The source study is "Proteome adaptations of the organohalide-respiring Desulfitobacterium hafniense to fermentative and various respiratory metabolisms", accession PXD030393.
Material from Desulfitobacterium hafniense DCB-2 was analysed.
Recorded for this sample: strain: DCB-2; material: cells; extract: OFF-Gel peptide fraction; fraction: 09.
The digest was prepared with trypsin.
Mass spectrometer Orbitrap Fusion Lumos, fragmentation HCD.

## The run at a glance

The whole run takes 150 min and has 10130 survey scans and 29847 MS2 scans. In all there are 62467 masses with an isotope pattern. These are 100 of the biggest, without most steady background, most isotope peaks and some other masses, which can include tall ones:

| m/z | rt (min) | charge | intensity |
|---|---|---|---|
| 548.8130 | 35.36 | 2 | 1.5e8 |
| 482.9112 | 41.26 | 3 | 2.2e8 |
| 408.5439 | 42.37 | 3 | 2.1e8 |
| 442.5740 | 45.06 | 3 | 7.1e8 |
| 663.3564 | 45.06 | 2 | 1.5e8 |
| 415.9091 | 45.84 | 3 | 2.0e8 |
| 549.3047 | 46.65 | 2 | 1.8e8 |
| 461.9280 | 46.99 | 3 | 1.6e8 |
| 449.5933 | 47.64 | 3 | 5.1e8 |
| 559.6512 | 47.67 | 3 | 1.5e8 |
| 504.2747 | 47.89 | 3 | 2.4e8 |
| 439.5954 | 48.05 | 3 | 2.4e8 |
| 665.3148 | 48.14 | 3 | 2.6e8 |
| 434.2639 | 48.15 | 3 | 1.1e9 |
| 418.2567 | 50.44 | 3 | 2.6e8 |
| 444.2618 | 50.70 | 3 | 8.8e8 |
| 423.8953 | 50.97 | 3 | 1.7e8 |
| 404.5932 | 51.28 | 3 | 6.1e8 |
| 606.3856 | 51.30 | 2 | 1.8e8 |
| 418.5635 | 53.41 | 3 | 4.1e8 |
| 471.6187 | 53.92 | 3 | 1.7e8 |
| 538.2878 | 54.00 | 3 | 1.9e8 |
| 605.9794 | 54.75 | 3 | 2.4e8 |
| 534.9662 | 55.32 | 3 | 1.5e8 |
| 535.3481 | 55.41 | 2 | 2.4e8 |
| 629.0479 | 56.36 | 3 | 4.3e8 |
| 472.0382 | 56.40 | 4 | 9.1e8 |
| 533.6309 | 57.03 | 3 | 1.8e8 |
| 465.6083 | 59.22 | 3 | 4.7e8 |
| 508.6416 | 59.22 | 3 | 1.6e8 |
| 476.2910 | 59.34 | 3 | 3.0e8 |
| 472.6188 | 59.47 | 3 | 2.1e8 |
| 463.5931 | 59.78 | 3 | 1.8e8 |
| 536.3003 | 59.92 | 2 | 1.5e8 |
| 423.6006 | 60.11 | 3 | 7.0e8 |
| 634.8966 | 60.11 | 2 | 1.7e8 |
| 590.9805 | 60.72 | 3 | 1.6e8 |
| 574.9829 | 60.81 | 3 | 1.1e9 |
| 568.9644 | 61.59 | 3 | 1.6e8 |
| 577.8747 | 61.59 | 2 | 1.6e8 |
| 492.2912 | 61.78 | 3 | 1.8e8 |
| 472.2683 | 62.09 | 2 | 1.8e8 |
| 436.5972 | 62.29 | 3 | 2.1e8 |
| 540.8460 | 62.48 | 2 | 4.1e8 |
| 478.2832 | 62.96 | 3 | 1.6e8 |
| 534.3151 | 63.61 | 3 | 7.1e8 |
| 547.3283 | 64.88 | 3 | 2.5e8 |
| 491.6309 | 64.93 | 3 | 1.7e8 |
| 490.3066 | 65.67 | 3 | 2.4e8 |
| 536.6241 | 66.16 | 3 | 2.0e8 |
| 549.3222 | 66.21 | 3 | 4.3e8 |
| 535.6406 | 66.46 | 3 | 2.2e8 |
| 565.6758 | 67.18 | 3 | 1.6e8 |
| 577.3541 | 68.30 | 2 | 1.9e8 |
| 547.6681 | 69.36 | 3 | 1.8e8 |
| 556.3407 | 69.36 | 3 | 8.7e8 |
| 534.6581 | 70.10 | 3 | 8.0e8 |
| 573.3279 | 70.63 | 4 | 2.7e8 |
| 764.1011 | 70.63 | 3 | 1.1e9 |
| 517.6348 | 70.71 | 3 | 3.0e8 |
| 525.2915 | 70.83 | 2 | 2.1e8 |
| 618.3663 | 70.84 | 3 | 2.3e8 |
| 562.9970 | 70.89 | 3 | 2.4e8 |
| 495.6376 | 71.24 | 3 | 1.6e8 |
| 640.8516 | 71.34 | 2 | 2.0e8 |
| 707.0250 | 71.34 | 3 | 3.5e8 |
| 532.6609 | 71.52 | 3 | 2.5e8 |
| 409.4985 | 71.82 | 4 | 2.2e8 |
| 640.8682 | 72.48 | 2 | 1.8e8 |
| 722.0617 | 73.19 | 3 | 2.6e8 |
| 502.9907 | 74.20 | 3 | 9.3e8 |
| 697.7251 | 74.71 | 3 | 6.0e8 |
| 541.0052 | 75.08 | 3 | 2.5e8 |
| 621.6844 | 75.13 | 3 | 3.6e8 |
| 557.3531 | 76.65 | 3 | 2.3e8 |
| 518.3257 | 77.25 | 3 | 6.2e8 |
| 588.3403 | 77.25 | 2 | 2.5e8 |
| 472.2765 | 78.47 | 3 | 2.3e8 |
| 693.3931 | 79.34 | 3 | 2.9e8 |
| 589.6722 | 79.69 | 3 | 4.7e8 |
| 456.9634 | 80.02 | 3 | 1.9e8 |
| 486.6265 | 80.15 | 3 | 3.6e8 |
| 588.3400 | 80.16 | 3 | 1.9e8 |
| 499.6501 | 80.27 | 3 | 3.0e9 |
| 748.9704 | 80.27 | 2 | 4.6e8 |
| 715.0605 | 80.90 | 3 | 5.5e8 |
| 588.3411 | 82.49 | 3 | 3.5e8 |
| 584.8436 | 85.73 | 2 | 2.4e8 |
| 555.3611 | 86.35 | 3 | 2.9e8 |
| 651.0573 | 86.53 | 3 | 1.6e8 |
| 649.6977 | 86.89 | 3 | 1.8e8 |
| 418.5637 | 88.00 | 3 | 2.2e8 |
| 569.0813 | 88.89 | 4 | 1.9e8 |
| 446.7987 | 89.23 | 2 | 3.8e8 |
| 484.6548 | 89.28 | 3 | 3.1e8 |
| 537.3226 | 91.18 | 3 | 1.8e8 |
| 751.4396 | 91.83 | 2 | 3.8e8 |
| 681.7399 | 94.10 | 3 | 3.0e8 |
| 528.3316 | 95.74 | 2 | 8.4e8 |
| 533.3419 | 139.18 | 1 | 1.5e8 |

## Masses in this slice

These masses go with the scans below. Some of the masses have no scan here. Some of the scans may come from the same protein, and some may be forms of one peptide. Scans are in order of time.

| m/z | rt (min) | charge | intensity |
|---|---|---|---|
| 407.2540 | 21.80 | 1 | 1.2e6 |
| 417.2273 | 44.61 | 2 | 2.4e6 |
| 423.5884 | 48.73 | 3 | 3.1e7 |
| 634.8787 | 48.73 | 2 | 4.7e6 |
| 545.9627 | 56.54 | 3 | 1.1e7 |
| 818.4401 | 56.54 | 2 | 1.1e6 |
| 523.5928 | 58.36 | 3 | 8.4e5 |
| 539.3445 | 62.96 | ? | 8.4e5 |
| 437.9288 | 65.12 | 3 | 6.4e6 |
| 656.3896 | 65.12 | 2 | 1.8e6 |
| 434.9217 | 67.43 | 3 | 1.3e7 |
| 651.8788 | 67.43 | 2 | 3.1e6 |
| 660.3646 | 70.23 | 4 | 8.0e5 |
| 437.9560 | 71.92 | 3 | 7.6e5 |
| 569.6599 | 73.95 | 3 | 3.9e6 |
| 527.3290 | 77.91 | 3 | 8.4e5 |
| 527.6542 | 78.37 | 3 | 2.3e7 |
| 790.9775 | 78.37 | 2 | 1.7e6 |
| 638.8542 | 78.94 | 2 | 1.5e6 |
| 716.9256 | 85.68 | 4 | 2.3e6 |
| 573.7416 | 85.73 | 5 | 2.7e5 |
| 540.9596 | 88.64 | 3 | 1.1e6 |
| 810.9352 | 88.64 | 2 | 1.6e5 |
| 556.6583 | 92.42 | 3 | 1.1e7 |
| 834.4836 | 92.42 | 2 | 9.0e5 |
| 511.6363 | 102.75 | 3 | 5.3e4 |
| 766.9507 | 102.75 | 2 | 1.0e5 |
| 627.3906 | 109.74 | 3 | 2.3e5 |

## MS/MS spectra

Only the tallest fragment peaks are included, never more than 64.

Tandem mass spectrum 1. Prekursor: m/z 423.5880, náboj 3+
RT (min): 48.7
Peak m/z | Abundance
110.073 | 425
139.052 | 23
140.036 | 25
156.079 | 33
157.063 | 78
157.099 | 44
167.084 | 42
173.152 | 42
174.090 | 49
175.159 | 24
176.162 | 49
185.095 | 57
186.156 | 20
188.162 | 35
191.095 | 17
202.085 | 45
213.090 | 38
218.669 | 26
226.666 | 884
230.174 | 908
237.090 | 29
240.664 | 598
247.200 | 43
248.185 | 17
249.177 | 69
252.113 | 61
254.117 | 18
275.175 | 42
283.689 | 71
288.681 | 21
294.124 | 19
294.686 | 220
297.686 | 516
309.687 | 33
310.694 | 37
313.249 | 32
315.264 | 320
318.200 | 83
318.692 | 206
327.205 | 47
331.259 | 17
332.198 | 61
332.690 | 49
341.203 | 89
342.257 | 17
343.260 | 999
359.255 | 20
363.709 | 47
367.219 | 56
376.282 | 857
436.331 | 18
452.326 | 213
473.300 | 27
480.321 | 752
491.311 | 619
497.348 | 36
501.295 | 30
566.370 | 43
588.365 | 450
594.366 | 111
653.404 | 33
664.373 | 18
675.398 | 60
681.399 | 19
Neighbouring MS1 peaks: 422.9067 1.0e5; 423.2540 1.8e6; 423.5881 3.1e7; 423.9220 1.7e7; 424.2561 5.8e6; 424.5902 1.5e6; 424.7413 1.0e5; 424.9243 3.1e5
Annotated peaks: imm(H) (110.07), internal SP-CO (157.10), internal SP-H2O (167.08), internal NS-CO (174.09), internal SP (185.10), internal NS (202.09), internal PD (213.09), whole tag (230.17), b(2)++ (240.66), internal HN (252.11), b(3)-H2O++ (288.68), y(3)++ (294.69), b(3)++ (297.69), a(1)+ (315.26), b(4)-H2O++ (332.20), b(4)-NH3++ (332.69), b(4)++ (341.20), b(1)+ (343.26), y(1)-NH3+ (359.26), y(1)+ (376.28), a(2)+ (452.33), y(2)-H2O+ (473.30), b(2)+ (480.32), y(2)+ (491.31), a(3)+ (566.37), y(3)+ (588.37), b(3)+ (594.37), a(4)+ (653.40), b(4)-NH3+ (664.37), y(4)+ (675.40), b(4)+ (681.40)
Peptide matches: {"(+229.16)-LHNSPDK(+229.16)": 0.99}

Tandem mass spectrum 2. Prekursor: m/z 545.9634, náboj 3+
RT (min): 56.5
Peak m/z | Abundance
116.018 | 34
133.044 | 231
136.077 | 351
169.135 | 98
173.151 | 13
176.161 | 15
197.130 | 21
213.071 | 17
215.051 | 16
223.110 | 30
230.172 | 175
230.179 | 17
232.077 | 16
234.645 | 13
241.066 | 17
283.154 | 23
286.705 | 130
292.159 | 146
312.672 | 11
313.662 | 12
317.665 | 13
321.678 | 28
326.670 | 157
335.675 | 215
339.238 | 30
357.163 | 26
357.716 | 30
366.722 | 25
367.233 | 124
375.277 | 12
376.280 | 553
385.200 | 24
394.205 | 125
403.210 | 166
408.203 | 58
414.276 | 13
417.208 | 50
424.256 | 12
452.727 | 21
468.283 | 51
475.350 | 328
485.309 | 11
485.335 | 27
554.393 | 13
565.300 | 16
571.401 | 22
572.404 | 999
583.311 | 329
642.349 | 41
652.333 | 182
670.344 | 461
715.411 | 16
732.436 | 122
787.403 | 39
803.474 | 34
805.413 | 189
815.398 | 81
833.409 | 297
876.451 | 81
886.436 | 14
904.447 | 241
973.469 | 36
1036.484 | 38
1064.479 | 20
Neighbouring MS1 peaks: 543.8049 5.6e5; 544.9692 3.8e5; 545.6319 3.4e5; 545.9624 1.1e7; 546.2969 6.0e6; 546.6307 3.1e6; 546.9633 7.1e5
Annotated peaks: imm(C(cam)) (133.04), imm(Y) (136.08), internal PV-CO (169.14), internal PV (197.13), whole tag (230.17), internal AC(+57.02) (232.08), b(2)++ (234.65), b(3)-H2O++ (283.15), y(3)++ (286.71), b(3)++ (292.16), b(4)-H2O++ (326.67), b(4)++ (335.68), a(1)+ (339.24), internal C(+57.02)PV (357.16), y(4)++ (366.72), b(1)+ (367.23), y(1)+ (376.28), b(5)-H2O++ (408.20), b(5)++ (417.21), b(6)++ (452.73), b(2)+ (468.28), y(2)+ (475.35), y(3)-H2O+ (554.39), b(3)-H2O+ (565.30), y(3)+ (572.40), b(3)+ (583.31), a(4)+ (642.35), b(4)-H2O+ (652.33), b(4)+ (670.34), y(4)-NH3+ (715.41), y(4)+ (732.44), y(5)+ (803.47), a(5)+ (805.41), b(5)-H2O+ (815.40), b(5)+ (833.41), a(6)+ (876.45), b(6)-H2O+ (886.44), b(6)+ (904.45), a(7)+ (1036.48), b(7)+ (1064.48)
Peptide matches: {"(+229.16)-HTDSYAC(+57.02)PVK(+229.16)": 0.99}

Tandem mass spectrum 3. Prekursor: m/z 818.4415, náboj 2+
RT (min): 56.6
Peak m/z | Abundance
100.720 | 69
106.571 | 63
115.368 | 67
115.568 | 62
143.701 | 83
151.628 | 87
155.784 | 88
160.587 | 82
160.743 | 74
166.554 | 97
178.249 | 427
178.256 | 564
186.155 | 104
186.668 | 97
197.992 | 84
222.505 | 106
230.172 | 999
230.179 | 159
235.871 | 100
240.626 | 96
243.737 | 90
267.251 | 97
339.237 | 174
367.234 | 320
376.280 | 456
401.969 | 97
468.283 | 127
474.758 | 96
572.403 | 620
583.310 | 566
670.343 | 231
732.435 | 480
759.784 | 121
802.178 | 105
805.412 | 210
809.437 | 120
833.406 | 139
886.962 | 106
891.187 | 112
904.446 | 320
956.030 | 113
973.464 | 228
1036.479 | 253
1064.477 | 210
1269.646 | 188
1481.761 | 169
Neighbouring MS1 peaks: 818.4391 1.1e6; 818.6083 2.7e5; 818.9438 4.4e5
Same neutral mass as scan 2, in a different charge state and at about the same time. Recurring here: that scan's b(3)+, b(4)+, b(5)+, b(6)+, b(7)+, y(1)+, y(3)+ and y(4)+.
Annotated peaks: whole tag (230.17), a(1)+ (339.24), b(1)+ (367.23), y(1)+ (376.28), b(2)+ (468.28), y(3)+ (572.40), b(3)+ (583.31), b(4)+ (670.34), y(4)+ (732.44), a(5)+ (805.41), prec-H2O++ (809.44), b(5)+ (833.41), b(6)+ (904.45), a(7)+ (1036.48), b(7)+ (1064.48), y(9)+ (1269.65)
Peptide matches: {"(+229.16)-HTDSYAC(+57.02)PVK(+229.16)": 0.99}

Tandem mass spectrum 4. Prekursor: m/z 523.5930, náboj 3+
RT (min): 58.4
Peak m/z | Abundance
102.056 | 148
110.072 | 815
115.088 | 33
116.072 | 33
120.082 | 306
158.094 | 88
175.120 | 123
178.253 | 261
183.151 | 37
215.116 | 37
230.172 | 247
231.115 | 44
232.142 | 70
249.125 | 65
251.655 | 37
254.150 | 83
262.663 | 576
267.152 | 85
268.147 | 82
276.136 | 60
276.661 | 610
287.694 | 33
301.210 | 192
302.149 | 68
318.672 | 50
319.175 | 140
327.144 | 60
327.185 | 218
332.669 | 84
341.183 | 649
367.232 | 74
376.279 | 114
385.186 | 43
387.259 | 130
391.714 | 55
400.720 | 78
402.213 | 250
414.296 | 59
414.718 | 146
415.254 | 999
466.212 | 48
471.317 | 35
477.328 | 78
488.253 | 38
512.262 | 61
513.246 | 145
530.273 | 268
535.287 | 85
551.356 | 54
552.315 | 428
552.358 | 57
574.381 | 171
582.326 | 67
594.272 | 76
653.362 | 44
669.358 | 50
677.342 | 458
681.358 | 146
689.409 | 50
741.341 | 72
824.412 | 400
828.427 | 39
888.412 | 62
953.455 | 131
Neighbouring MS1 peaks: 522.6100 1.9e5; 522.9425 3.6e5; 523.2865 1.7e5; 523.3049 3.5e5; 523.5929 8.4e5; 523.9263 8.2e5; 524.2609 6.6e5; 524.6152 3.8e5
Annotated peaks: imm(E) (102.06), imm(H) (110.07), imm(F) (120.08), y(1)-NH3+ (158.09), y(1)+ (175.12), y(2)-NH3+ (215.12), whole tag (230.17), y(2)+ (232.14), b(3)-NH3++ (268.15), internal FQ (276.14), b(3)++ (276.66), b(1)+ (301.21), y(3)-NH3+ (302.15), y(3)+ (319.18), b(4)-NH3++ (332.67), b(4)++ (341.18), a(2)+ (387.26), y(4)-CH4SO+ (402.21), b(5)++ (414.72), b(2)+ (415.25), y(4)+ (466.21), b(6)++ (488.25), y(5)-CH4SO+ (530.27), b(3)-NH3+ (535.29), b(3)+ (552.32), y(5)+ (594.27), a(4)+ (653.36), y(6)-CH4SO+ (677.34), b(4)+ (681.36), y(6)+ (741.34), y(7)-CH4SO+ (824.41), b(5)+ (828.43), y(7)+ (888.41), y(8)-CH4SO+ (953.46)
Peptide matches: {"(+229.16)-ANHEFFQM(+15.99)SGR": 0.99}

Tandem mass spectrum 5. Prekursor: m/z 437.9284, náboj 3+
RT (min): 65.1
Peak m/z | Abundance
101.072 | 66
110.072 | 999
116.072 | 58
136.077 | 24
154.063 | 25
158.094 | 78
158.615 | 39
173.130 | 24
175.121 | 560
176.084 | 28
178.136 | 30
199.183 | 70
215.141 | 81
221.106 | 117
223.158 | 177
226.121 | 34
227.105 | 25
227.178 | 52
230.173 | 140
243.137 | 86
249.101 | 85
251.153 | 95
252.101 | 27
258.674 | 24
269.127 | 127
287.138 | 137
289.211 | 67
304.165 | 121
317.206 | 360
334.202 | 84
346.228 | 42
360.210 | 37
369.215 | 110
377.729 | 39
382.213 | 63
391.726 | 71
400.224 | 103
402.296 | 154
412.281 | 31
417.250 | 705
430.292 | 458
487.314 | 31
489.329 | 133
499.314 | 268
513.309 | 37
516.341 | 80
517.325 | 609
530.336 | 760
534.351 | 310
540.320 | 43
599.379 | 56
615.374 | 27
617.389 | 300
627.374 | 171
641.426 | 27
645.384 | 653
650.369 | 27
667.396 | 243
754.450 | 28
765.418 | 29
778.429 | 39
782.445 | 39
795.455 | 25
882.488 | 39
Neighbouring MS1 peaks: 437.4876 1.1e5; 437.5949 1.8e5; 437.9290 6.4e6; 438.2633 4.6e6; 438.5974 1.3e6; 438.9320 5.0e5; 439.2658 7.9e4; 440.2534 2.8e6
Annotated peaks: imm(Q) (101.07), imm(H) (110.07), y(1)-NH3+ (158.09), y(1)+ (175.12), internal IL-CO (199.18), internal LE-CO (215.14), internal HI-CO (223.16), internal IL (227.18), whole tag (230.17), internal LE (243.14), internal HI (251.15), y(2)-NH3+ (287.14), a(1)+ (289.21), y(2)+ (304.17), b(1)+ (317.21), y(5)++ (334.20), b(5)++ (391.73), y(3)-NH3+ (400.22), a(2)+ (402.30), b(2)-H2O+ (412.28), y(3)+ (417.25), b(2)+ (430.29), a(3)+ (489.33), b(3)-H2O+ (499.31), y(4)-NH3+ (513.31), b(3)+ (517.33), y(4)+ (530.34), a(4)+ (617.39), b(4)-H2O+ (627.37), b(4)+ (645.38), y(5)-NH3+ (650.37), y(5)+ (667.40), a(5)+ (754.45), b(5)-NH3+ (765.42), y(6)-NH3+ (778.43), b(5)+ (782.45), y(6)+ (795.46), y(7)+ (882.49)
Peptide matches: {"(+229.16)-SLSQHILER": 0.99}

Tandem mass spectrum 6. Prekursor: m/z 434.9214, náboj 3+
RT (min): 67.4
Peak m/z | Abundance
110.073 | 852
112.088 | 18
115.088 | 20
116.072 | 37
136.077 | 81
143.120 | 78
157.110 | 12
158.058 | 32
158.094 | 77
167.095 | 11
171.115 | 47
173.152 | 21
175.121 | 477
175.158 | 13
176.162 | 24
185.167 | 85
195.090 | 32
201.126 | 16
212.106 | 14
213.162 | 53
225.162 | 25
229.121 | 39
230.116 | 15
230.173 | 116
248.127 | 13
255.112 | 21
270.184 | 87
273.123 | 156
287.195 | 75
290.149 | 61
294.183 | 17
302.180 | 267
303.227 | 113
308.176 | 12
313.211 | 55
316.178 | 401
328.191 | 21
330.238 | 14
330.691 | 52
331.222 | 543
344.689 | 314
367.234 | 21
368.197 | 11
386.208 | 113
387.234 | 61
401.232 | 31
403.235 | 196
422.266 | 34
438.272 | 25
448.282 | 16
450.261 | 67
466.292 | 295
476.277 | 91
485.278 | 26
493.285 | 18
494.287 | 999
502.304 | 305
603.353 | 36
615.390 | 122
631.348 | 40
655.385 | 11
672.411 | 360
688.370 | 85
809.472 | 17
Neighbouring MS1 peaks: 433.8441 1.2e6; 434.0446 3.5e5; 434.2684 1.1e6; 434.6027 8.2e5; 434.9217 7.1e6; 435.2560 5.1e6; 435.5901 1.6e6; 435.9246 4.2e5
Annotated peaks: imm(H) (110.07), imm(R-NH3) (112.09), imm(Y) (136.08), internal GL-CO (143.12), y(1)-H2O+ (157.11), y(1)-NH3+ (158.09), internal HG-CO (167.10), internal GL (171.12), y(1)+ (175.12), internal LV-CO (185.17), internal HG (195.09), internal LD-CO (201.13), internal LV (213.16), internal LD (229.12), whole tag (230.17), internal GLV (270.18), y(2)-NH3+ (273.12), y(2)+ (290.15), a(1)+ (303.23), internal HGL (308.18), b(3)++ (316.18), internal VLD (328.19), b(1)+ (331.22), b(4)++ (344.69), y(3)-NH3+ (386.21), b(5)++ (401.23), y(3)+ (403.24), a(2)+ (466.29), b(2)-H2O+ (476.28), y(4)-NH3+ (485.28), b(2)+ (494.29), y(4)+ (502.30), a(3)+ (603.35), y(5)+ (615.39), b(3)+ (631.35), y(6)-NH3+ (655.39), y(6)+ (672.41), b(4)+ (688.37), y(7)+ (809.47)
Peptide matches: {"(+229.16)-TYHGLVLDR": 0.99}

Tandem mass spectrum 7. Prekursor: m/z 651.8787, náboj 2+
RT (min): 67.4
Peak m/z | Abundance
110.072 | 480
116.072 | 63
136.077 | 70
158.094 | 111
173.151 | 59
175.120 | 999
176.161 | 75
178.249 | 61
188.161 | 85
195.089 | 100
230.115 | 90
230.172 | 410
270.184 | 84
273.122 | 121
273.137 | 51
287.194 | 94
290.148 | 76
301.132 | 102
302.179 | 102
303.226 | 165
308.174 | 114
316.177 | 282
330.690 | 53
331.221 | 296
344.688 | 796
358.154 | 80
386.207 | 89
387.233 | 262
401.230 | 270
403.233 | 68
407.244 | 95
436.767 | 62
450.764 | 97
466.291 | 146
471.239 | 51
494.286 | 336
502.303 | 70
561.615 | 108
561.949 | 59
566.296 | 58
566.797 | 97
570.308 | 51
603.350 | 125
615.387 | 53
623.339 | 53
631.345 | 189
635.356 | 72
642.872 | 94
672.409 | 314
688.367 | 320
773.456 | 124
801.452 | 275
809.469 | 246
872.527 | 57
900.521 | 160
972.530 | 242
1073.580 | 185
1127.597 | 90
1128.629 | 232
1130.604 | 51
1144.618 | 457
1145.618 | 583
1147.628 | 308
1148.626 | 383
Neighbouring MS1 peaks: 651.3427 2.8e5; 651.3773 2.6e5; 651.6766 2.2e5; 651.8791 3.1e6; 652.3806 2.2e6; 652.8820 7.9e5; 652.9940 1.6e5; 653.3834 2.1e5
Same neutral mass as scan 6, at another charge and at about the same time. Recurring here: scan 6's b(5)++, y(1)+, y(2)+, y(3)+, y(4)+, y(5)+, y(6)+ and y(7)+.
Annotated peaks: imm(H) (110.07), imm(Y) (136.08), y(1)-NH3+ (158.09), y(1)+ (175.12), internal HG (195.09), whole tag (230.17), internal GLV (270.18), y(2)-NH3+ (273.12), internal YH-CO (273.14), y(2)+ (290.15), internal YH (301.13), a(1)+ (303.23), internal HGL (308.17), b(1)+ (331.22), b(4)++ (344.69), internal YHG (358.15), y(3)-NH3+ (386.21), b(5)++ (401.23), y(3)+ (403.23), internal HGLV (407.24), b(6)++ (450.76), a(2)+ (466.29), internal YHGL (471.24), b(2)+ (494.29), y(4)+ (502.30), a(3)+ (603.35), y(5)+ (615.39), b(3)+ (631.35), prec-H2O++ (642.87), y(6)+ (672.41), b(4)+ (688.37), a(5)+ (773.46), b(5)+ (801.45), y(7)+ (809.47), a(6)+ (872.53), b(6)+ (900.52), y(8)+ (972.53), b(8)+ (1128.63)
Peptide matches: {"(+229.16)-TYHGLVLDR": 0.99}

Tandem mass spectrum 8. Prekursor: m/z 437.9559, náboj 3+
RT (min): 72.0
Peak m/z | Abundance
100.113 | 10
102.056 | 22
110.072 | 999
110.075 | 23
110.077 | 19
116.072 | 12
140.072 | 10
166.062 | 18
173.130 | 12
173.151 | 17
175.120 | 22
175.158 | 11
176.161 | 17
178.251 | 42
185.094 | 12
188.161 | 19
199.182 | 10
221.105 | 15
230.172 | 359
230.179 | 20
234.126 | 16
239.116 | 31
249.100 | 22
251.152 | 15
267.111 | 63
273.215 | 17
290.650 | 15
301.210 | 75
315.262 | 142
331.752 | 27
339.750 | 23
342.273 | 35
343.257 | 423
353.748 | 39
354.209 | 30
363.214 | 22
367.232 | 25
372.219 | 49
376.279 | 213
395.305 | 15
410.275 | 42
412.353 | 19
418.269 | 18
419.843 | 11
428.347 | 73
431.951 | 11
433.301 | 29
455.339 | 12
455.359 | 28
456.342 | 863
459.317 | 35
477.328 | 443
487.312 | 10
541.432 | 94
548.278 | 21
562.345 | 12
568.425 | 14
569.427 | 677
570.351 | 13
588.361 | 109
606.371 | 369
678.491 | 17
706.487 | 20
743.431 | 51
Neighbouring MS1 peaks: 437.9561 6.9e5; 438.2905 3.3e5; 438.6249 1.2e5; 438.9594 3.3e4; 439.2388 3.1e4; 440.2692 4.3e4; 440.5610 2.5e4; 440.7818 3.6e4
Annotated peaks: imm(E) (102.06), imm(H) (110.07), whole tag (230.17), internal HE-CO (239.12), internal HE-H2O (249.10), internal LH (251.15), internal HE (267.11), a(1)+ (315.26), b(1)+ (343.26), b(4)++ (353.75), y(4)-H2O++ (363.21), y(4)++ (372.22), y(1)+ (376.28), b(5)++ (418.27), a(2)+ (428.35), prec-H2O+++ (431.95), b(2)+ (456.34), y(2)-H2O+ (459.32), y(2)+ (477.33), a(3)+ (541.43), b(3)+ (569.43), y(3)-H2O+ (588.36), y(3)+ (606.37), a(4)+ (678.49), b(4)+ (706.49), y(4)+ (743.43)
Peptide matches: {"(+229.16)-ILLHETK(+229.16)": 0.99}

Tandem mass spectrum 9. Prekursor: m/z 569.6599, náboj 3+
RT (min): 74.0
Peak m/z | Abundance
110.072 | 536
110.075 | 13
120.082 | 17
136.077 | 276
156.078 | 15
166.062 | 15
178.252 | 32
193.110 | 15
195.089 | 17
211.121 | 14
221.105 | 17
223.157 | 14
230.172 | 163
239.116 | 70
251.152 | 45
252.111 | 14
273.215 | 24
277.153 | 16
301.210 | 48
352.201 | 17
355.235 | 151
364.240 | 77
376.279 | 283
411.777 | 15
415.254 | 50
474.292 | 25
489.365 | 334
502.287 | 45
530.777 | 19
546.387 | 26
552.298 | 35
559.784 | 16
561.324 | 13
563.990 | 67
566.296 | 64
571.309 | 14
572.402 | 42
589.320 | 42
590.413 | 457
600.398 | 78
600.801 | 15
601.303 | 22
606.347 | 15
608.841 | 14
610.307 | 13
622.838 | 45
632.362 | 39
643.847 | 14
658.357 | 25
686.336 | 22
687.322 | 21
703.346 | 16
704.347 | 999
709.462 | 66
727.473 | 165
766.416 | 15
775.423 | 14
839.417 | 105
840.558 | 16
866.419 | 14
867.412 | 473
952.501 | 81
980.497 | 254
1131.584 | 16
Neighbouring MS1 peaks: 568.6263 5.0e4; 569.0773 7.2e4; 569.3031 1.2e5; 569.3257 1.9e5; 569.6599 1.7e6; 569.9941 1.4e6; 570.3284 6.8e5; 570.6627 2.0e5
Annotated peaks: imm(H) (110.07), imm(Y) (136.08), internal HT-CO (211.12), internal HT-H2O (221.11), internal LH-CO (223.16), whole tag (230.17), internal HT (239.12), internal LH (251.15), a(1)+ (273.22), b(1)+ (301.21), internal LHT (352.20), y(4)-H2O++ (355.24), y(4)++ (364.24), y(1)+ (376.28), y(5)-H2O++ (411.78), b(2)+ (415.25), a(3)+ (474.29), y(2)+ (489.37), b(3)+ (502.29), a(4)+ (561.32), b(4)-H2O+ (571.31), y(3)-H2O+ (572.40), b(4)+ (589.32), y(3)+ (590.41), b(9)-H2O++ (600.80), b(9)-H2O++ M+1 (601.30), b(5)-H2O+ (686.34), b(5)-NH3+ (687.32), b(5)+ (704.35), y(4)-H2O+ (709.46), y(4)+ (727.47), a(6)+ (839.42), y(5)+ (840.56), b(6)+ (867.41), a(7)+ (952.50), b(7)+ (980.50)
Peptide matches: {"(+229.16)-ANSSDYLHTLK(+229.16)": 0.99}

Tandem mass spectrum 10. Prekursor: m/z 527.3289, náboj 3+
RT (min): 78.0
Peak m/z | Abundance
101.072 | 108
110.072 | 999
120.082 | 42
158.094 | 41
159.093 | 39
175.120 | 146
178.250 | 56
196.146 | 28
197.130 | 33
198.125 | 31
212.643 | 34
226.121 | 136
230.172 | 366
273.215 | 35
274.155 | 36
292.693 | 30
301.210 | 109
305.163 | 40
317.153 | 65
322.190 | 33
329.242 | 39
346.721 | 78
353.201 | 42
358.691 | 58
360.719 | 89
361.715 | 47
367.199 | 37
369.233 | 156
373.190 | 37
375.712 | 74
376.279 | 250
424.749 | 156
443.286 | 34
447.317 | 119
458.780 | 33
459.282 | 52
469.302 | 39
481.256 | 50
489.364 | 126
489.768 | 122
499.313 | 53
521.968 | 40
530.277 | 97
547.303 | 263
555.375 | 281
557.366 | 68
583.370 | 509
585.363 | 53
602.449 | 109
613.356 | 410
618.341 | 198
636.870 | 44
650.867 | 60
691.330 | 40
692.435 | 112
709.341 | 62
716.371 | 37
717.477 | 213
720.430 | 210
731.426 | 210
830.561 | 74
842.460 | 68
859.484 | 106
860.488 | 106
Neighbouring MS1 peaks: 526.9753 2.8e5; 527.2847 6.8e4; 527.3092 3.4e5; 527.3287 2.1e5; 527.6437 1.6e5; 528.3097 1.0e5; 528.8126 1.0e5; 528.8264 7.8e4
Annotated peaks: imm(H) (110.07), whole tag (230.17), a(1)+ (273.22), b(1)+ (301.21), b(5)-NH3++ (367.20), b(5)++ (375.71), y(1)+ (376.28), b(7)-NH3++ (481.26), y(2)+ (489.36), b(7)++ (489.77), b(3)+ (499.31), a(4)+ (585.36), y(3)+ (602.45), b(4)+ (613.36), y(4)+ (717.48), y(5)+ (830.56)
Peptide matches: {"(+229.16)-APTNHLDLIK(+229.16)": 0.99}

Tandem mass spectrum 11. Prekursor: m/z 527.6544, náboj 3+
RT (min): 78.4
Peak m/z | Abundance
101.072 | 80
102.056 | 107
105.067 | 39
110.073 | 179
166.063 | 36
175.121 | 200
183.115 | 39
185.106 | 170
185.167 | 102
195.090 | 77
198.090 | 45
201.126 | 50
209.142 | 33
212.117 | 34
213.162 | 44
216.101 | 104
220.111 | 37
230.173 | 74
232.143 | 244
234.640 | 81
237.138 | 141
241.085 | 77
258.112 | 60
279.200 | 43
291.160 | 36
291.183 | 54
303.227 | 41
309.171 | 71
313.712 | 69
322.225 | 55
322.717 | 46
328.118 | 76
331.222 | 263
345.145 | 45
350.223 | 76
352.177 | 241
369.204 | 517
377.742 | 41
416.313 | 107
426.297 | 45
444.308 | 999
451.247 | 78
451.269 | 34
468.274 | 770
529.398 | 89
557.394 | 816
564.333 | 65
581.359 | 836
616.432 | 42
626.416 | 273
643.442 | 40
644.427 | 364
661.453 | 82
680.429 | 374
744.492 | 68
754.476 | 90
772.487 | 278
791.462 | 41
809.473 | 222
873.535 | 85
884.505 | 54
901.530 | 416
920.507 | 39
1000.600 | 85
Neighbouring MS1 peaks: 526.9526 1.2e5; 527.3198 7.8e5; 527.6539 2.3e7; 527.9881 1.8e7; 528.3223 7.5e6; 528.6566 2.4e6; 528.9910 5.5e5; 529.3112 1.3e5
Annotated peaks: imm(Q) (101.07), imm(E) (102.06), imm(H) (110.07), y(1)+ (175.12), internal LS-H2O (183.12), y(3)++ (185.11), internal VI-CO (185.17), internal HG (195.09), internal SQ-H2O (198.09), internal LS (201.13), internal VH-CO (209.14), internal VI (213.16), internal SQ (216.10), whole tag (230.17), y(2)+ (232.14), y(4)++ (234.64), internal VH (237.14), internal QE (258.11), y(5)++ (291.18), a(1)+ (303.23), b(1)+ (331.22), internal SQE (345.15), internal IVH (350.22), y(3)-NH3+ (352.18), y(3)+ (369.20), a(2)+ (416.31), b(2)-H2O+ (426.30), b(2)+ (444.31), y(4)-NH3+ (451.25), y(4)+ (468.27), a(3)+ (529.40), b(3)+ (557.39), y(5)-NH3+ (564.33), y(5)+ (581.36), a(4)+ (616.43), b(4)-H2O+ (626.42), b(4)+ (644.43), y(6)+ (680.43), a(5)+ (744.49), b(5)-H2O+ (754.48), b(5)+ (772.49), y(7)-H2O+ (791.46), y(7)+ (809.47), a(6)+ (873.54), b(6)-NH3+ (884.51), b(6)+ (901.53), y(8)-NH3+ (920.51), b(7)+ (1000.60)
Peptide matches: {"(+229.16)-TLLSQEVIVHGR": 0.99}

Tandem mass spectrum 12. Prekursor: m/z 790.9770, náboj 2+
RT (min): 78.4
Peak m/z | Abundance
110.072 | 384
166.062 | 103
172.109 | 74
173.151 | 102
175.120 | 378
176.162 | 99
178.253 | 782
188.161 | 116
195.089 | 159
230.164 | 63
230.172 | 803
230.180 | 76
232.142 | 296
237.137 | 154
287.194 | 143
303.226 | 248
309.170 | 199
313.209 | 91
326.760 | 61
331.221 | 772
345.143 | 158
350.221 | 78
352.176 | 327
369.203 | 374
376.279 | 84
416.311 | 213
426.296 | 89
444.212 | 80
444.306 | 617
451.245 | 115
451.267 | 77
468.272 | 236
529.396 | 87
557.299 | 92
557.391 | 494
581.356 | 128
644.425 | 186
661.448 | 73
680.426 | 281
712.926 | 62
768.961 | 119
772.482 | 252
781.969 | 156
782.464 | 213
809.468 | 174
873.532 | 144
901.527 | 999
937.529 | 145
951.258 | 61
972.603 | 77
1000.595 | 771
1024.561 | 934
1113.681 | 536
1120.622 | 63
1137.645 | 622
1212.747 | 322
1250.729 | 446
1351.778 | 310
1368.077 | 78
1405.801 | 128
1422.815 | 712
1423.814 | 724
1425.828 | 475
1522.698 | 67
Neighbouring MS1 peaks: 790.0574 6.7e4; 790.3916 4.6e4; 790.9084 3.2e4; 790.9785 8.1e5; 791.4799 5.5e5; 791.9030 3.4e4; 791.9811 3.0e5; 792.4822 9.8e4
The same neutral mass as scan 11, in a different charge state and at about the same time. Shared peaks include that scan's b(7)+, y(1)+, y(2)+, y(3)+, y(4)+, y(5)+, y(6)+ and y(7)+.
Annotated peaks: imm(H) (110.07), y(1)+ (175.12), internal HG (195.09), whole tag (230.17), y(2)+ (232.14), internal VH (237.14), a(1)+ (303.23), b(1)+ (331.22), internal SQE (345.14), internal IVH (350.22), y(3)-NH3+ (352.18), y(3)+ (369.20), a(2)+ (416.31), b(2)-H2O+ (426.30), internal SQEV (444.21), b(2)+ (444.31), y(4)-NH3+ (451.25), y(4)+ (468.27), a(3)+ (529.40), b(3)+ (557.39), y(5)+ (581.36), b(4)+ (644.43), y(6)+ (680.43), b(5)+ (772.48), prec-H2O++ (781.97), prec-NH3++ (782.46), y(7)+ (809.47), a(6)+ (873.53), b(6)+ (901.53), y(8)+ (937.53), a(7)+ (972.60), b(7)+ (1000.60), y(9)+ (1024.56), b(8)+ (1113.68), y(10)-NH3+ (1120.62), y(10)+ (1137.65), b(9)+ (1212.75), y(11)+ (1250.73)
Peptide matches: {"(+229.16)-TLLSQEVIVHGR": 0.99}

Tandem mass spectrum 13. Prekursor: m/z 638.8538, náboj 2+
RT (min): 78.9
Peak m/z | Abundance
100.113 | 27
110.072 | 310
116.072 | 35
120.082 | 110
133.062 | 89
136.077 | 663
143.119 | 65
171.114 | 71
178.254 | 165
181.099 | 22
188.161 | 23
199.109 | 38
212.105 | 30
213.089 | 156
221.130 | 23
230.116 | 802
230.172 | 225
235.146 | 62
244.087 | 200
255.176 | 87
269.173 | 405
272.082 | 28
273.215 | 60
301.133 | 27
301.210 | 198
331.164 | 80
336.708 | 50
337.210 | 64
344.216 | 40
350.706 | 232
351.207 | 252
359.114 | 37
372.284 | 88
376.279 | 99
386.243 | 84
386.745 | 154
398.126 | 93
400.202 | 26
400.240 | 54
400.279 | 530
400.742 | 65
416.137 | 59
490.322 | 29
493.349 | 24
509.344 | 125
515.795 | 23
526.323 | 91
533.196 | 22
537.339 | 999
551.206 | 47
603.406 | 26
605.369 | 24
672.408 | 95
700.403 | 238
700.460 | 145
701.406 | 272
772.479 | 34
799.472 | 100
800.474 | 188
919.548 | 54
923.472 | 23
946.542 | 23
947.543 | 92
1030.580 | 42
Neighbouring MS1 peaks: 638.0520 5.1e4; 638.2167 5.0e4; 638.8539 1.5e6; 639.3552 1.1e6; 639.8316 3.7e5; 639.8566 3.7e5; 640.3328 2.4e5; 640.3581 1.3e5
Annotated peaks: imm(H) (110.07), imm(F) (120.08), y(1)+ (133.06), imm(Y) (136.08), internal TP-CO (171.11), internal TP-H2O (181.10), internal TP (199.11), y(2)-H2O+ (212.11), y(2)-NH3+ (213.09), y(2)+ (230.12), whole tag (230.17), a(1)+ (273.22), internal HY (301.13), b(1)+ (301.21), y(3)+ (331.16), b(4)++ (350.71), a(2)+ (372.28), internal VHY (400.20), b(5)++ (400.24), b(2)+ (400.28), a(3)+ (509.34), b(3)+ (537.34), a(4)+ (672.41), b(4)+ (700.40), b(5)+ (799.47), b(6)+ (946.54)
Peptide matches: {"(+229.16)-AVHYVFTPN": 0.99}

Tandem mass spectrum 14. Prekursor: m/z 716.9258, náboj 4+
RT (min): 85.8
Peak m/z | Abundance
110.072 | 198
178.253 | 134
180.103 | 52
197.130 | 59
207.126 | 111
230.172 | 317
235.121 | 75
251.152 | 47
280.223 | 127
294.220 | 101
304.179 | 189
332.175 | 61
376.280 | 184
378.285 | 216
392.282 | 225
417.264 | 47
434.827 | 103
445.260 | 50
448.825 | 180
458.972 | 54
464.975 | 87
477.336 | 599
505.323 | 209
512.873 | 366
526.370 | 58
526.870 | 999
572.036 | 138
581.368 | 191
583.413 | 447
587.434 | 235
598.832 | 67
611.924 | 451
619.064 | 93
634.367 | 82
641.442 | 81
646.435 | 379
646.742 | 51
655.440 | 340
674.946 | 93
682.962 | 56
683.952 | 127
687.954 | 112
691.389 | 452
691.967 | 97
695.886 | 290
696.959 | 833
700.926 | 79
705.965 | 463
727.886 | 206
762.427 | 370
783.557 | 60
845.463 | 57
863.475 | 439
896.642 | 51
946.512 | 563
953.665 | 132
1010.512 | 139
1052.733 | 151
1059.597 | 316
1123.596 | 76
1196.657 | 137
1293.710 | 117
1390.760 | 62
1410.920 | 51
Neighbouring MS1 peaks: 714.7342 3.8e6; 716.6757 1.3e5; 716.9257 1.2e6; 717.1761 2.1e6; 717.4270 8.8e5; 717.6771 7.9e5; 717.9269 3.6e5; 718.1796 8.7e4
Annotated peaks: imm(H) (110.07), internal PV (197.13), internal PH-CO (207.13), whole tag (230.17), internal PH (235.12), internal HL (251.15), b(1)++ (294.22), internal PPH (332.18), y(1)+ (376.28), b(3)++ (392.28), internal PPHL (445.26), b(4)++ (448.83), b(5)++ (477.34), y(2)+ (505.32), b(6)++ (526.87), b(13)+++ (581.37), b(7)++ (583.41), b(1)+ (587.43), b(8)++ (611.92), b(14)+++ (619.06), y(3)+ (634.37), b(9)-H2O++ (646.44), b(9)++ (655.44), y(4)+ (691.39), y(11)-CH4SO++ (695.89), b(10)-H2O++ (696.96), prec-CH4SO++++ (700.93), b(10)++ (705.97), y(11)++ (727.89), y(5)+ (762.43), b(3)+ (783.56), y(6)-H2O+ (845.46), y(6)+ (863.48), b(4)+ (896.64), y(7)-CH4SO+ (946.51), b(5)+ (953.67), y(7)+ (1010.51), b(6)+ (1052.73), y(8)-CH4SO+ (1059.60), y(8)+ (1123.60), y(9)-CH4SO+ (1196.66), y(10)-CH4SO+ (1293.71), y(11)-CH4SO+ (1390.76), b(10)+ (1410.92)
Peptide matches: {"(+229.16)-K(+229.16)PVLGVIGSTPPHLM(+15.99)TAGEEK(+229.16)": 0.99}

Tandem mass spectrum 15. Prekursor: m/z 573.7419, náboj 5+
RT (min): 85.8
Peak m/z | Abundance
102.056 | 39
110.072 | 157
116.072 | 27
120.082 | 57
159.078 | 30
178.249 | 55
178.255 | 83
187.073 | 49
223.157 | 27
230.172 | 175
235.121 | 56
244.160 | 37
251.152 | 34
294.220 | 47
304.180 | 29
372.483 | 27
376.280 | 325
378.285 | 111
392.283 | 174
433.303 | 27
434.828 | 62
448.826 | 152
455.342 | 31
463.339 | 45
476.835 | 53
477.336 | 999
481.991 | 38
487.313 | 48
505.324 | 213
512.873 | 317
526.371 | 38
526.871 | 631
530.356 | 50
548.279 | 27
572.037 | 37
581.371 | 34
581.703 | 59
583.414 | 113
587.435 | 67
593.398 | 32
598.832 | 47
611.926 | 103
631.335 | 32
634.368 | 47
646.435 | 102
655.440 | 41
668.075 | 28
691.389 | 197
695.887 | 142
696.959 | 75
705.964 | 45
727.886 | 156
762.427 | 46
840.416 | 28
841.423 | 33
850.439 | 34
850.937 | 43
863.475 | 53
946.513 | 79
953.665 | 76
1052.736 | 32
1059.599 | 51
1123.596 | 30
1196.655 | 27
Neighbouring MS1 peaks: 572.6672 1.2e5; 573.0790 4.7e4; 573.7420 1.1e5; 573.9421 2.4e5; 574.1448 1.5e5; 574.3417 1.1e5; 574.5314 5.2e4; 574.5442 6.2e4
The same neutral mass as scan 14, in a different charge state and at about the same time. Shared peaks include that scan's y(1)+, y(2)+, y(3)+, y(4)+, y(5)+, y(6)+, y(8)+ and y(11)++.
Annotated peaks: imm(E) (102.06), imm(H) (110.07), internal GE-CO (159.08), internal GE (187.07), internal HL-CO (223.16), whole tag (230.17), internal PH (235.12), y(2)-H2O++ (244.16), internal HL (251.15), b(1)++ (294.22), y(1)+ (376.28), b(3)++ (392.28), b(4)++ (448.83), b(5)++ (477.34), y(2)-H2O+ (487.31), y(2)+ (505.32), b(6)++ (526.87), b(13)+++ (581.37), b(13)+++ M+1 (581.70), b(7)++ (583.41), b(1)+ (587.44), b(8)++ (611.93), y(3)+ (634.37), b(9)-H2O++ (646.44), b(9)++ (655.44), b(15)+++ (668.08), y(4)+ (691.39), y(11)-CH4SO++ (695.89), b(10)-H2O++ (696.96), b(10)++ (705.96), y(11)++ (727.89), y(5)+ (762.43), y(14)++ (850.44), y(14)++ M+1 (850.94), y(6)+ (863.48), y(7)-CH4SO+ (946.51), b(5)+ (953.67), b(6)+ (1052.74), y(8)-CH4SO+ (1059.60), y(8)+ (1123.60), y(9)-CH4SO+ (1196.66)
Peptide matches: {"(+229.16)-K(+229.16)PVLGVIGSTPPHLM(+15.99)TAGEEK(+229.16)": 0.99}

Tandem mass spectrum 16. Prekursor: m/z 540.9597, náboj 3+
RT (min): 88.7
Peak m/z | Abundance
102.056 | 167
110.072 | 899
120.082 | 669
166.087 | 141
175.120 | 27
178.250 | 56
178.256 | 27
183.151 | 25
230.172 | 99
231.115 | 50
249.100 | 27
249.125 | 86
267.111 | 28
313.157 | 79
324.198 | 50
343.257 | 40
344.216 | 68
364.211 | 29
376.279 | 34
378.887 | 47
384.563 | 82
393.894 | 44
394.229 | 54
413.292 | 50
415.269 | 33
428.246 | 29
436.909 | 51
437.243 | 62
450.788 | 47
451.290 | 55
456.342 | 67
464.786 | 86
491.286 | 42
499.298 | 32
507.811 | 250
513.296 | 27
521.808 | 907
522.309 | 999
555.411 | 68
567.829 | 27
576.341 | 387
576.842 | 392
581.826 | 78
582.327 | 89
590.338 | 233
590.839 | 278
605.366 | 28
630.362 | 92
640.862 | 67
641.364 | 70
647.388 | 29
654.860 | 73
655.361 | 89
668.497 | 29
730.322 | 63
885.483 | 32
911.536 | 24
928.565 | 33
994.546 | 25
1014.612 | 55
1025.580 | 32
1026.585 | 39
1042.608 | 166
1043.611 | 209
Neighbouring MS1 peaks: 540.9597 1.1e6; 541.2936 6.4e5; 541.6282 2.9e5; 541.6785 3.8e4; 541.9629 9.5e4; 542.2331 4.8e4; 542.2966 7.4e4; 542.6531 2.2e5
Annotated peaks: imm(E) (102.06), imm(H) (110.07), imm(F) (120.08), y(1)+ (166.09), whole tag (230.17), internal HE-H2O (249.10), internal HE (267.11), y(2)+ (313.16), b(3)++ (324.20), b(1)+ (344.22), b(4)-NH3++ (364.21), b(6)++ (464.79), b(2)+ (491.29), b(7)-NH3++ (513.30), b(7)++ (521.81), b(7)++ M+1 (522.31), b(8)-NH3++ (581.83), b(8)-NH3++ M+1 (582.33), b(8)++ (590.34), b(8)++ M+1 (590.84), b(3)-NH3+ (630.36), b(3)+ (647.39), b(9)++ (654.86), b(9)++ M+1 (655.36), b(6)-NH3+ (911.54), b(6)+ (928.57), a(7)+ (1014.61), b(7)-NH3+ (1025.58), b(7)-NH3+ M+1 (1026.59), b(7)+ (1042.61), b(7)+ M+1 (1043.61)
Peptide matches: {"(+229.16)-NFRPLANHEFF": 0.99}

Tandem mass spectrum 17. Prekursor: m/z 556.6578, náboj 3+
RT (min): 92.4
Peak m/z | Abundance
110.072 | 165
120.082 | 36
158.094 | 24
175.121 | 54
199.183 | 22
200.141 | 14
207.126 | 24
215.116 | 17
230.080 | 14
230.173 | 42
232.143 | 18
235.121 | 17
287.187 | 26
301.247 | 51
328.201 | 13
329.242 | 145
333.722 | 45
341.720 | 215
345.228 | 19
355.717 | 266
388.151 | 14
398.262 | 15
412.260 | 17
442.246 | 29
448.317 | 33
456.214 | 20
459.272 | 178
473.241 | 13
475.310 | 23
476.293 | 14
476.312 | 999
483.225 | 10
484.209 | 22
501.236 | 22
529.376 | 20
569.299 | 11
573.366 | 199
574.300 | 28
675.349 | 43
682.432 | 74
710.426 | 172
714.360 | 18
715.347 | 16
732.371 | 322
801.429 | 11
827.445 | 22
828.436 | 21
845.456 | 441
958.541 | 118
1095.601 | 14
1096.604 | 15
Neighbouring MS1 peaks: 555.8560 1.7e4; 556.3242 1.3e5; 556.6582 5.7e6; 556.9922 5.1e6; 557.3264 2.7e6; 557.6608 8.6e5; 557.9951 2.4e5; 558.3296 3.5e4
Annotated peaks: imm(H) (110.07), imm(F) (120.08), y(1)-NH3+ (158.09), y(1)+ (175.12), internal PH-CO (207.13), y(2)-NH3+ (215.12), internal DN (230.08), whole tag (230.17), y(2)+ (232.14), internal PH (235.12), a(1)+ (301.25), y(3)-NH3+ (328.20), b(1)+ (329.24), y(3)+ (345.23), b(4)++ (355.72), internal GTDN (388.15), b(5)++ (412.26), y(4)-NH3+ (442.25), a(2)+ (448.32), y(4)+ (459.27), b(2)+ (476.31), b(3)+ (573.37), y(5)+ (574.30), y(6)+ (675.35), a(4)+ (682.43), b(4)+ (710.43), y(7)-H2O+ (714.36), y(7)-NH3+ (715.35), y(7)+ (732.37), y(8)-H2O+ (827.45), y(8)-NH3+ (828.44), y(8)+ (845.46), y(9)+ (958.54), y(10)+ (1095.60), y(10)+ M+1 (1096.60)
Peptide matches: {"(+229.16)-VFPHILGTDNLGR": 0.99}

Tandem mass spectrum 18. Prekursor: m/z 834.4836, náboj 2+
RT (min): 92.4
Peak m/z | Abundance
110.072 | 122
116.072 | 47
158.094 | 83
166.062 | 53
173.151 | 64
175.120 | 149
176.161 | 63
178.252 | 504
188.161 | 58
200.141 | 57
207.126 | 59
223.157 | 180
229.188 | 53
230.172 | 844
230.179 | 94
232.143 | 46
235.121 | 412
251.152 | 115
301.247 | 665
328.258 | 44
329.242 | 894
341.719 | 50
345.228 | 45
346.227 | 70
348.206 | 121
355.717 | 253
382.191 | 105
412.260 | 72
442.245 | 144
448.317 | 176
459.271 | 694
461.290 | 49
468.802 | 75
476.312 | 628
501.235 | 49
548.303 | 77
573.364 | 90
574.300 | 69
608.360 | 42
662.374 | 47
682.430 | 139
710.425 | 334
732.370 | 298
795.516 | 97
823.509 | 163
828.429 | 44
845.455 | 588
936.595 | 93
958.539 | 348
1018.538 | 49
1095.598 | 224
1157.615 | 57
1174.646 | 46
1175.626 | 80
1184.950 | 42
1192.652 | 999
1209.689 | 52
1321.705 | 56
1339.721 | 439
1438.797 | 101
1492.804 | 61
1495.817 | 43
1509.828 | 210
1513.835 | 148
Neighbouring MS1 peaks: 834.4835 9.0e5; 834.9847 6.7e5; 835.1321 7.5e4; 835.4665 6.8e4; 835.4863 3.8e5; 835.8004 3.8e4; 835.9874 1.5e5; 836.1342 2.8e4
The same neutral mass as scan 17, at another charge and at about the same time. Shared peaks include scan 17's y(2)+, y(3)+, y(4)+, y(5)+, y(7)+, y(8)+, y(9)+ and y(10)+.
Annotated peaks: imm(H) (110.07), y(1)-NH3+ (158.09), y(1)+ (175.12), internal PH-CO (207.13), internal HI-CO (223.16), whole tag (230.17), y(2)+ (232.14), internal PH (235.12), internal HI (251.15), a(1)+ (301.25), b(1)+ (329.24), y(3)+ (345.23), internal PHI (348.21), internal FPH (382.19), y(4)-NH3+ (442.25), a(2)+ (448.32), y(4)+ (459.27), internal PHIL (461.29), b(6)++ (468.80), b(2)+ (476.31), y(10)++ (548.30), b(3)+ (573.36), y(5)+ (574.30), b(10)++ (662.37), a(4)+ (682.43), b(4)+ (710.43), y(7)+ (732.37), a(5)+ (795.52), b(5)+ (823.51), y(8)-NH3+ (828.43), y(8)+ (845.46), b(6)+ (936.60), y(9)+ (958.54), y(10)+ (1095.60), y(11)-H2O+ (1174.65), y(11)-NH3+ (1175.63), y(11)+ (1192.65), b(9)+ (1209.69), y(12)-H2O+ (1321.71), y(12)+ (1339.72)
Peptide matches: {"(+229.16)-VFPHILGTDNLGR": 0.99}

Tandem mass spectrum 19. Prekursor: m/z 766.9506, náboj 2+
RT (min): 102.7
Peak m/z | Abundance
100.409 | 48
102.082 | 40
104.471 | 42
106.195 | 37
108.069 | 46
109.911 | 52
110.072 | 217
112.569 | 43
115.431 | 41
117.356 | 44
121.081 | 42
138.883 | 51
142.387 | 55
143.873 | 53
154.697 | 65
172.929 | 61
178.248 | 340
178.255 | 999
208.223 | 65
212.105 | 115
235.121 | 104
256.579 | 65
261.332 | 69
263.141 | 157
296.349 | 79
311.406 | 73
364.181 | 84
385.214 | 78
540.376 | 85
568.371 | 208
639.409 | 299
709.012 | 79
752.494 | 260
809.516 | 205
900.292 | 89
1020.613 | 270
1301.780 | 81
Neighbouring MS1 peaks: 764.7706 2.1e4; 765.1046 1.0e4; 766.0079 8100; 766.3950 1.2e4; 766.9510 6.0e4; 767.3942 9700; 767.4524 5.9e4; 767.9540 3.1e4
Annotated peaks: imm(H) (110.07), y(2)+ (263.14), a(4)+ (540.38), b(4)+ (568.37), b(5)+ (639.41), b(6)+ (752.49), b(7)+ (809.52), b(9)+ (1020.61)
Peptide matches: {"(+229.16)-GPAIALGPNIHPF": 0.99}

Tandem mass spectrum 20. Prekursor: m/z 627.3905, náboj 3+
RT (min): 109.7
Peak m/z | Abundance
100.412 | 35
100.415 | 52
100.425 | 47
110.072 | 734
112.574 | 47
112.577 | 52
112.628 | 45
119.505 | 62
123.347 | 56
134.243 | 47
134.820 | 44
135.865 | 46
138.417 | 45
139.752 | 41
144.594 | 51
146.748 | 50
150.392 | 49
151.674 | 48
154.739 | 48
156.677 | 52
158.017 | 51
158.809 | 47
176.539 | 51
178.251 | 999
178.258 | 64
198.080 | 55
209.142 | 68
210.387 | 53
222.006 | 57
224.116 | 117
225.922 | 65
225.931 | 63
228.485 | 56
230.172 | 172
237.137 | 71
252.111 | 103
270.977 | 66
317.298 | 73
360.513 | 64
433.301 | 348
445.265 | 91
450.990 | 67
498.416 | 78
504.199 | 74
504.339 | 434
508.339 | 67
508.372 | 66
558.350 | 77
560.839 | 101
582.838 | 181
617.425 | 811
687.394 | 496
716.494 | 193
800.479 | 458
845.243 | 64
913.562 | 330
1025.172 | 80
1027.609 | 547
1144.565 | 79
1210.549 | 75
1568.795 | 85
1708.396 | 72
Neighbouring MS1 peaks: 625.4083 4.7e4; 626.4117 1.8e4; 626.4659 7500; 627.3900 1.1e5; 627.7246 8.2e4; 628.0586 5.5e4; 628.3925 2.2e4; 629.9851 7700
Annotated peaks: imm(H) (110.07), internal HV-CO (209.14), internal NH-CO (224.12), whole tag (230.17), internal HV (237.14), internal NH (252.11), y(2)+ (433.30), b(2)+ (445.27), y(3)+ (504.34), b(3)+ (558.35), b(8)++ (582.84), y(4)+ (617.43), b(4)+ (687.39), y(5)+ (716.49), b(5)+ (800.48), b(6)+ (913.56), b(7)+ (1027.61)
Peptide matches: {"(+229.16)-NTLELLNHVLAGK(+229.16)": 0.99}

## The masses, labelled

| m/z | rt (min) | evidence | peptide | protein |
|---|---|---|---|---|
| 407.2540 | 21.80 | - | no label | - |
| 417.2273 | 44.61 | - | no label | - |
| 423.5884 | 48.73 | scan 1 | (+229.16)-LHNSPDK(+229.16) | Rhamnan synthesis F (B8FVR3) |
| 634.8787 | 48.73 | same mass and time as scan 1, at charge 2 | (+229.16)-LHNSPDK(+229.16) | Rhamnan synthesis F (B8FVR3) |
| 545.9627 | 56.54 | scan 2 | (+229.16)-HTDSYAC(+57.02)PVK(+229.16) | DEAD/DEAH box helicase domain protein (B8G035) |
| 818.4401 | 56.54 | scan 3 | (+229.16)-HTDSYAC(+57.02)PVK(+229.16) | DEAD/DEAH box helicase domain protein (B8G035) |
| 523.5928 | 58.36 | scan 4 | (+229.16)-ANHEFFQM(+15.99)SGR | DEAD/DEAH box helicase domain protein (B8G035) |
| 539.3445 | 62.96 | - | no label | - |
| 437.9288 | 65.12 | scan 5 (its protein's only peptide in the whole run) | (+229.16)-SLSQHILER | mutM (rests on one peptide) |
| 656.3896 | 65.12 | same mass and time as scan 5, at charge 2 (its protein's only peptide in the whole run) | (+229.16)-SLSQHILER | mutM (rests on one peptide) |
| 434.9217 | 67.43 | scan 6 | (+229.16)-TYHGLVLDR | DEAD/DEAH box helicase domain protein (B8G035) |
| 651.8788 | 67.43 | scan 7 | (+229.16)-TYHGLVLDR | DEAD/DEAH box helicase domain protein (B8G035) |
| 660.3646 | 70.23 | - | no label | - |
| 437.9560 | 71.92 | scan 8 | (+229.16)-ILLHETK(+229.16) | Rhamnan synthesis F (B8FVR3) |
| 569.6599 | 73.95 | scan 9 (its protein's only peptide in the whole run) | (+229.16)-ANSSDYLHTLK(+229.16) | Putative transcriptional regulator, PucR family (B8FZU5) (rests on one peptide) |
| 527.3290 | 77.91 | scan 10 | (+229.16)-APTNHLDLIK(+229.16) | DEAD/DEAH box helicase domain protein (B8G035) |
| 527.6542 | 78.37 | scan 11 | (+229.16)-TLLSQEVIVHGR | Peptidase M42 family protein (B8FX73) |
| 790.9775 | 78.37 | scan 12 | (+229.16)-TLLSQEVIVHGR | Peptidase M42 family protein (B8FX73) |
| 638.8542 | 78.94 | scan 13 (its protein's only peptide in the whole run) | (+229.16)-AVHYVFTPN | ATPase AAA-type core domain-containing protein (B8FXS6) (rests on one peptide) |
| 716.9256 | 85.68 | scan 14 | (+229.16)-K(+229.16)PVLGVIGSTPPHLM(+15.99)TAGEEK(+229.16) | Peptidase M42 family protein (B8FX73) |
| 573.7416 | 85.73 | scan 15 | (+229.16)-K(+229.16)PVLGVIGSTPPHLM(+15.99)TAGEEK(+229.16) | Peptidase M42 family protein (B8FX73) |
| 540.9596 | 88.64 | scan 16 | (+229.16)-NFRPLANHEFF | DEAD/DEAH box helicase domain protein (B8G035) |
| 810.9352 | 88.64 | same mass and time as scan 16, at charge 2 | (+229.16)-NFRPLANHEFF | DEAD/DEAH box helicase domain protein (B8G035) |
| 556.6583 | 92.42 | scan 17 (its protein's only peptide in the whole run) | (+229.16)-VFPHILGTDNLGR | Binding-protein-dependent transport systems inner membrane component (B8FZY1) (rests on one peptide) |
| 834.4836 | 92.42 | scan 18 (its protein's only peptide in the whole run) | (+229.16)-VFPHILGTDNLGR | Binding-protein-dependent transport systems inner membrane component (B8FZY1) (rests on one peptide) |
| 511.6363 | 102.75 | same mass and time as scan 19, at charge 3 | (+229.16)-GPAIALGPNIHPF | Peptidase M42 family protein (B8FX73) |
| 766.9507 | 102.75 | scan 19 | (+229.16)-GPAIALGPNIHPF | Peptidase M42 family protein (B8FX73) |
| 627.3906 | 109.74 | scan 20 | (+229.16)-NTLELLNHVLAGK(+229.16) | Peptidase M42 family protein (B8FX73) |

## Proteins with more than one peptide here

- Scans 1 and 8: 2 peptides of Rhamnan synthesis F (Dhaf_4462, B8FVR3). These scans cover residues 168-174 and 555-561 of its 606 residues.
- Scans 2, 3, 4, 6, 7, 10 and 16: 5 peptides of DEAD/DEAH box helicase domain protein (Dhaf_3073, B8G035). These scans cover residues 17-25, 238-247, 373-388 and 489-498 of its 762 residues.
- Scans 11, 12, 14, 15, 19 and 20: 4 peptides of Peptidase M42 family protein (Dhaf_2768, B8FX73). These scans cover residues 99-131, 164-176 and 254-266 of its 353 residues.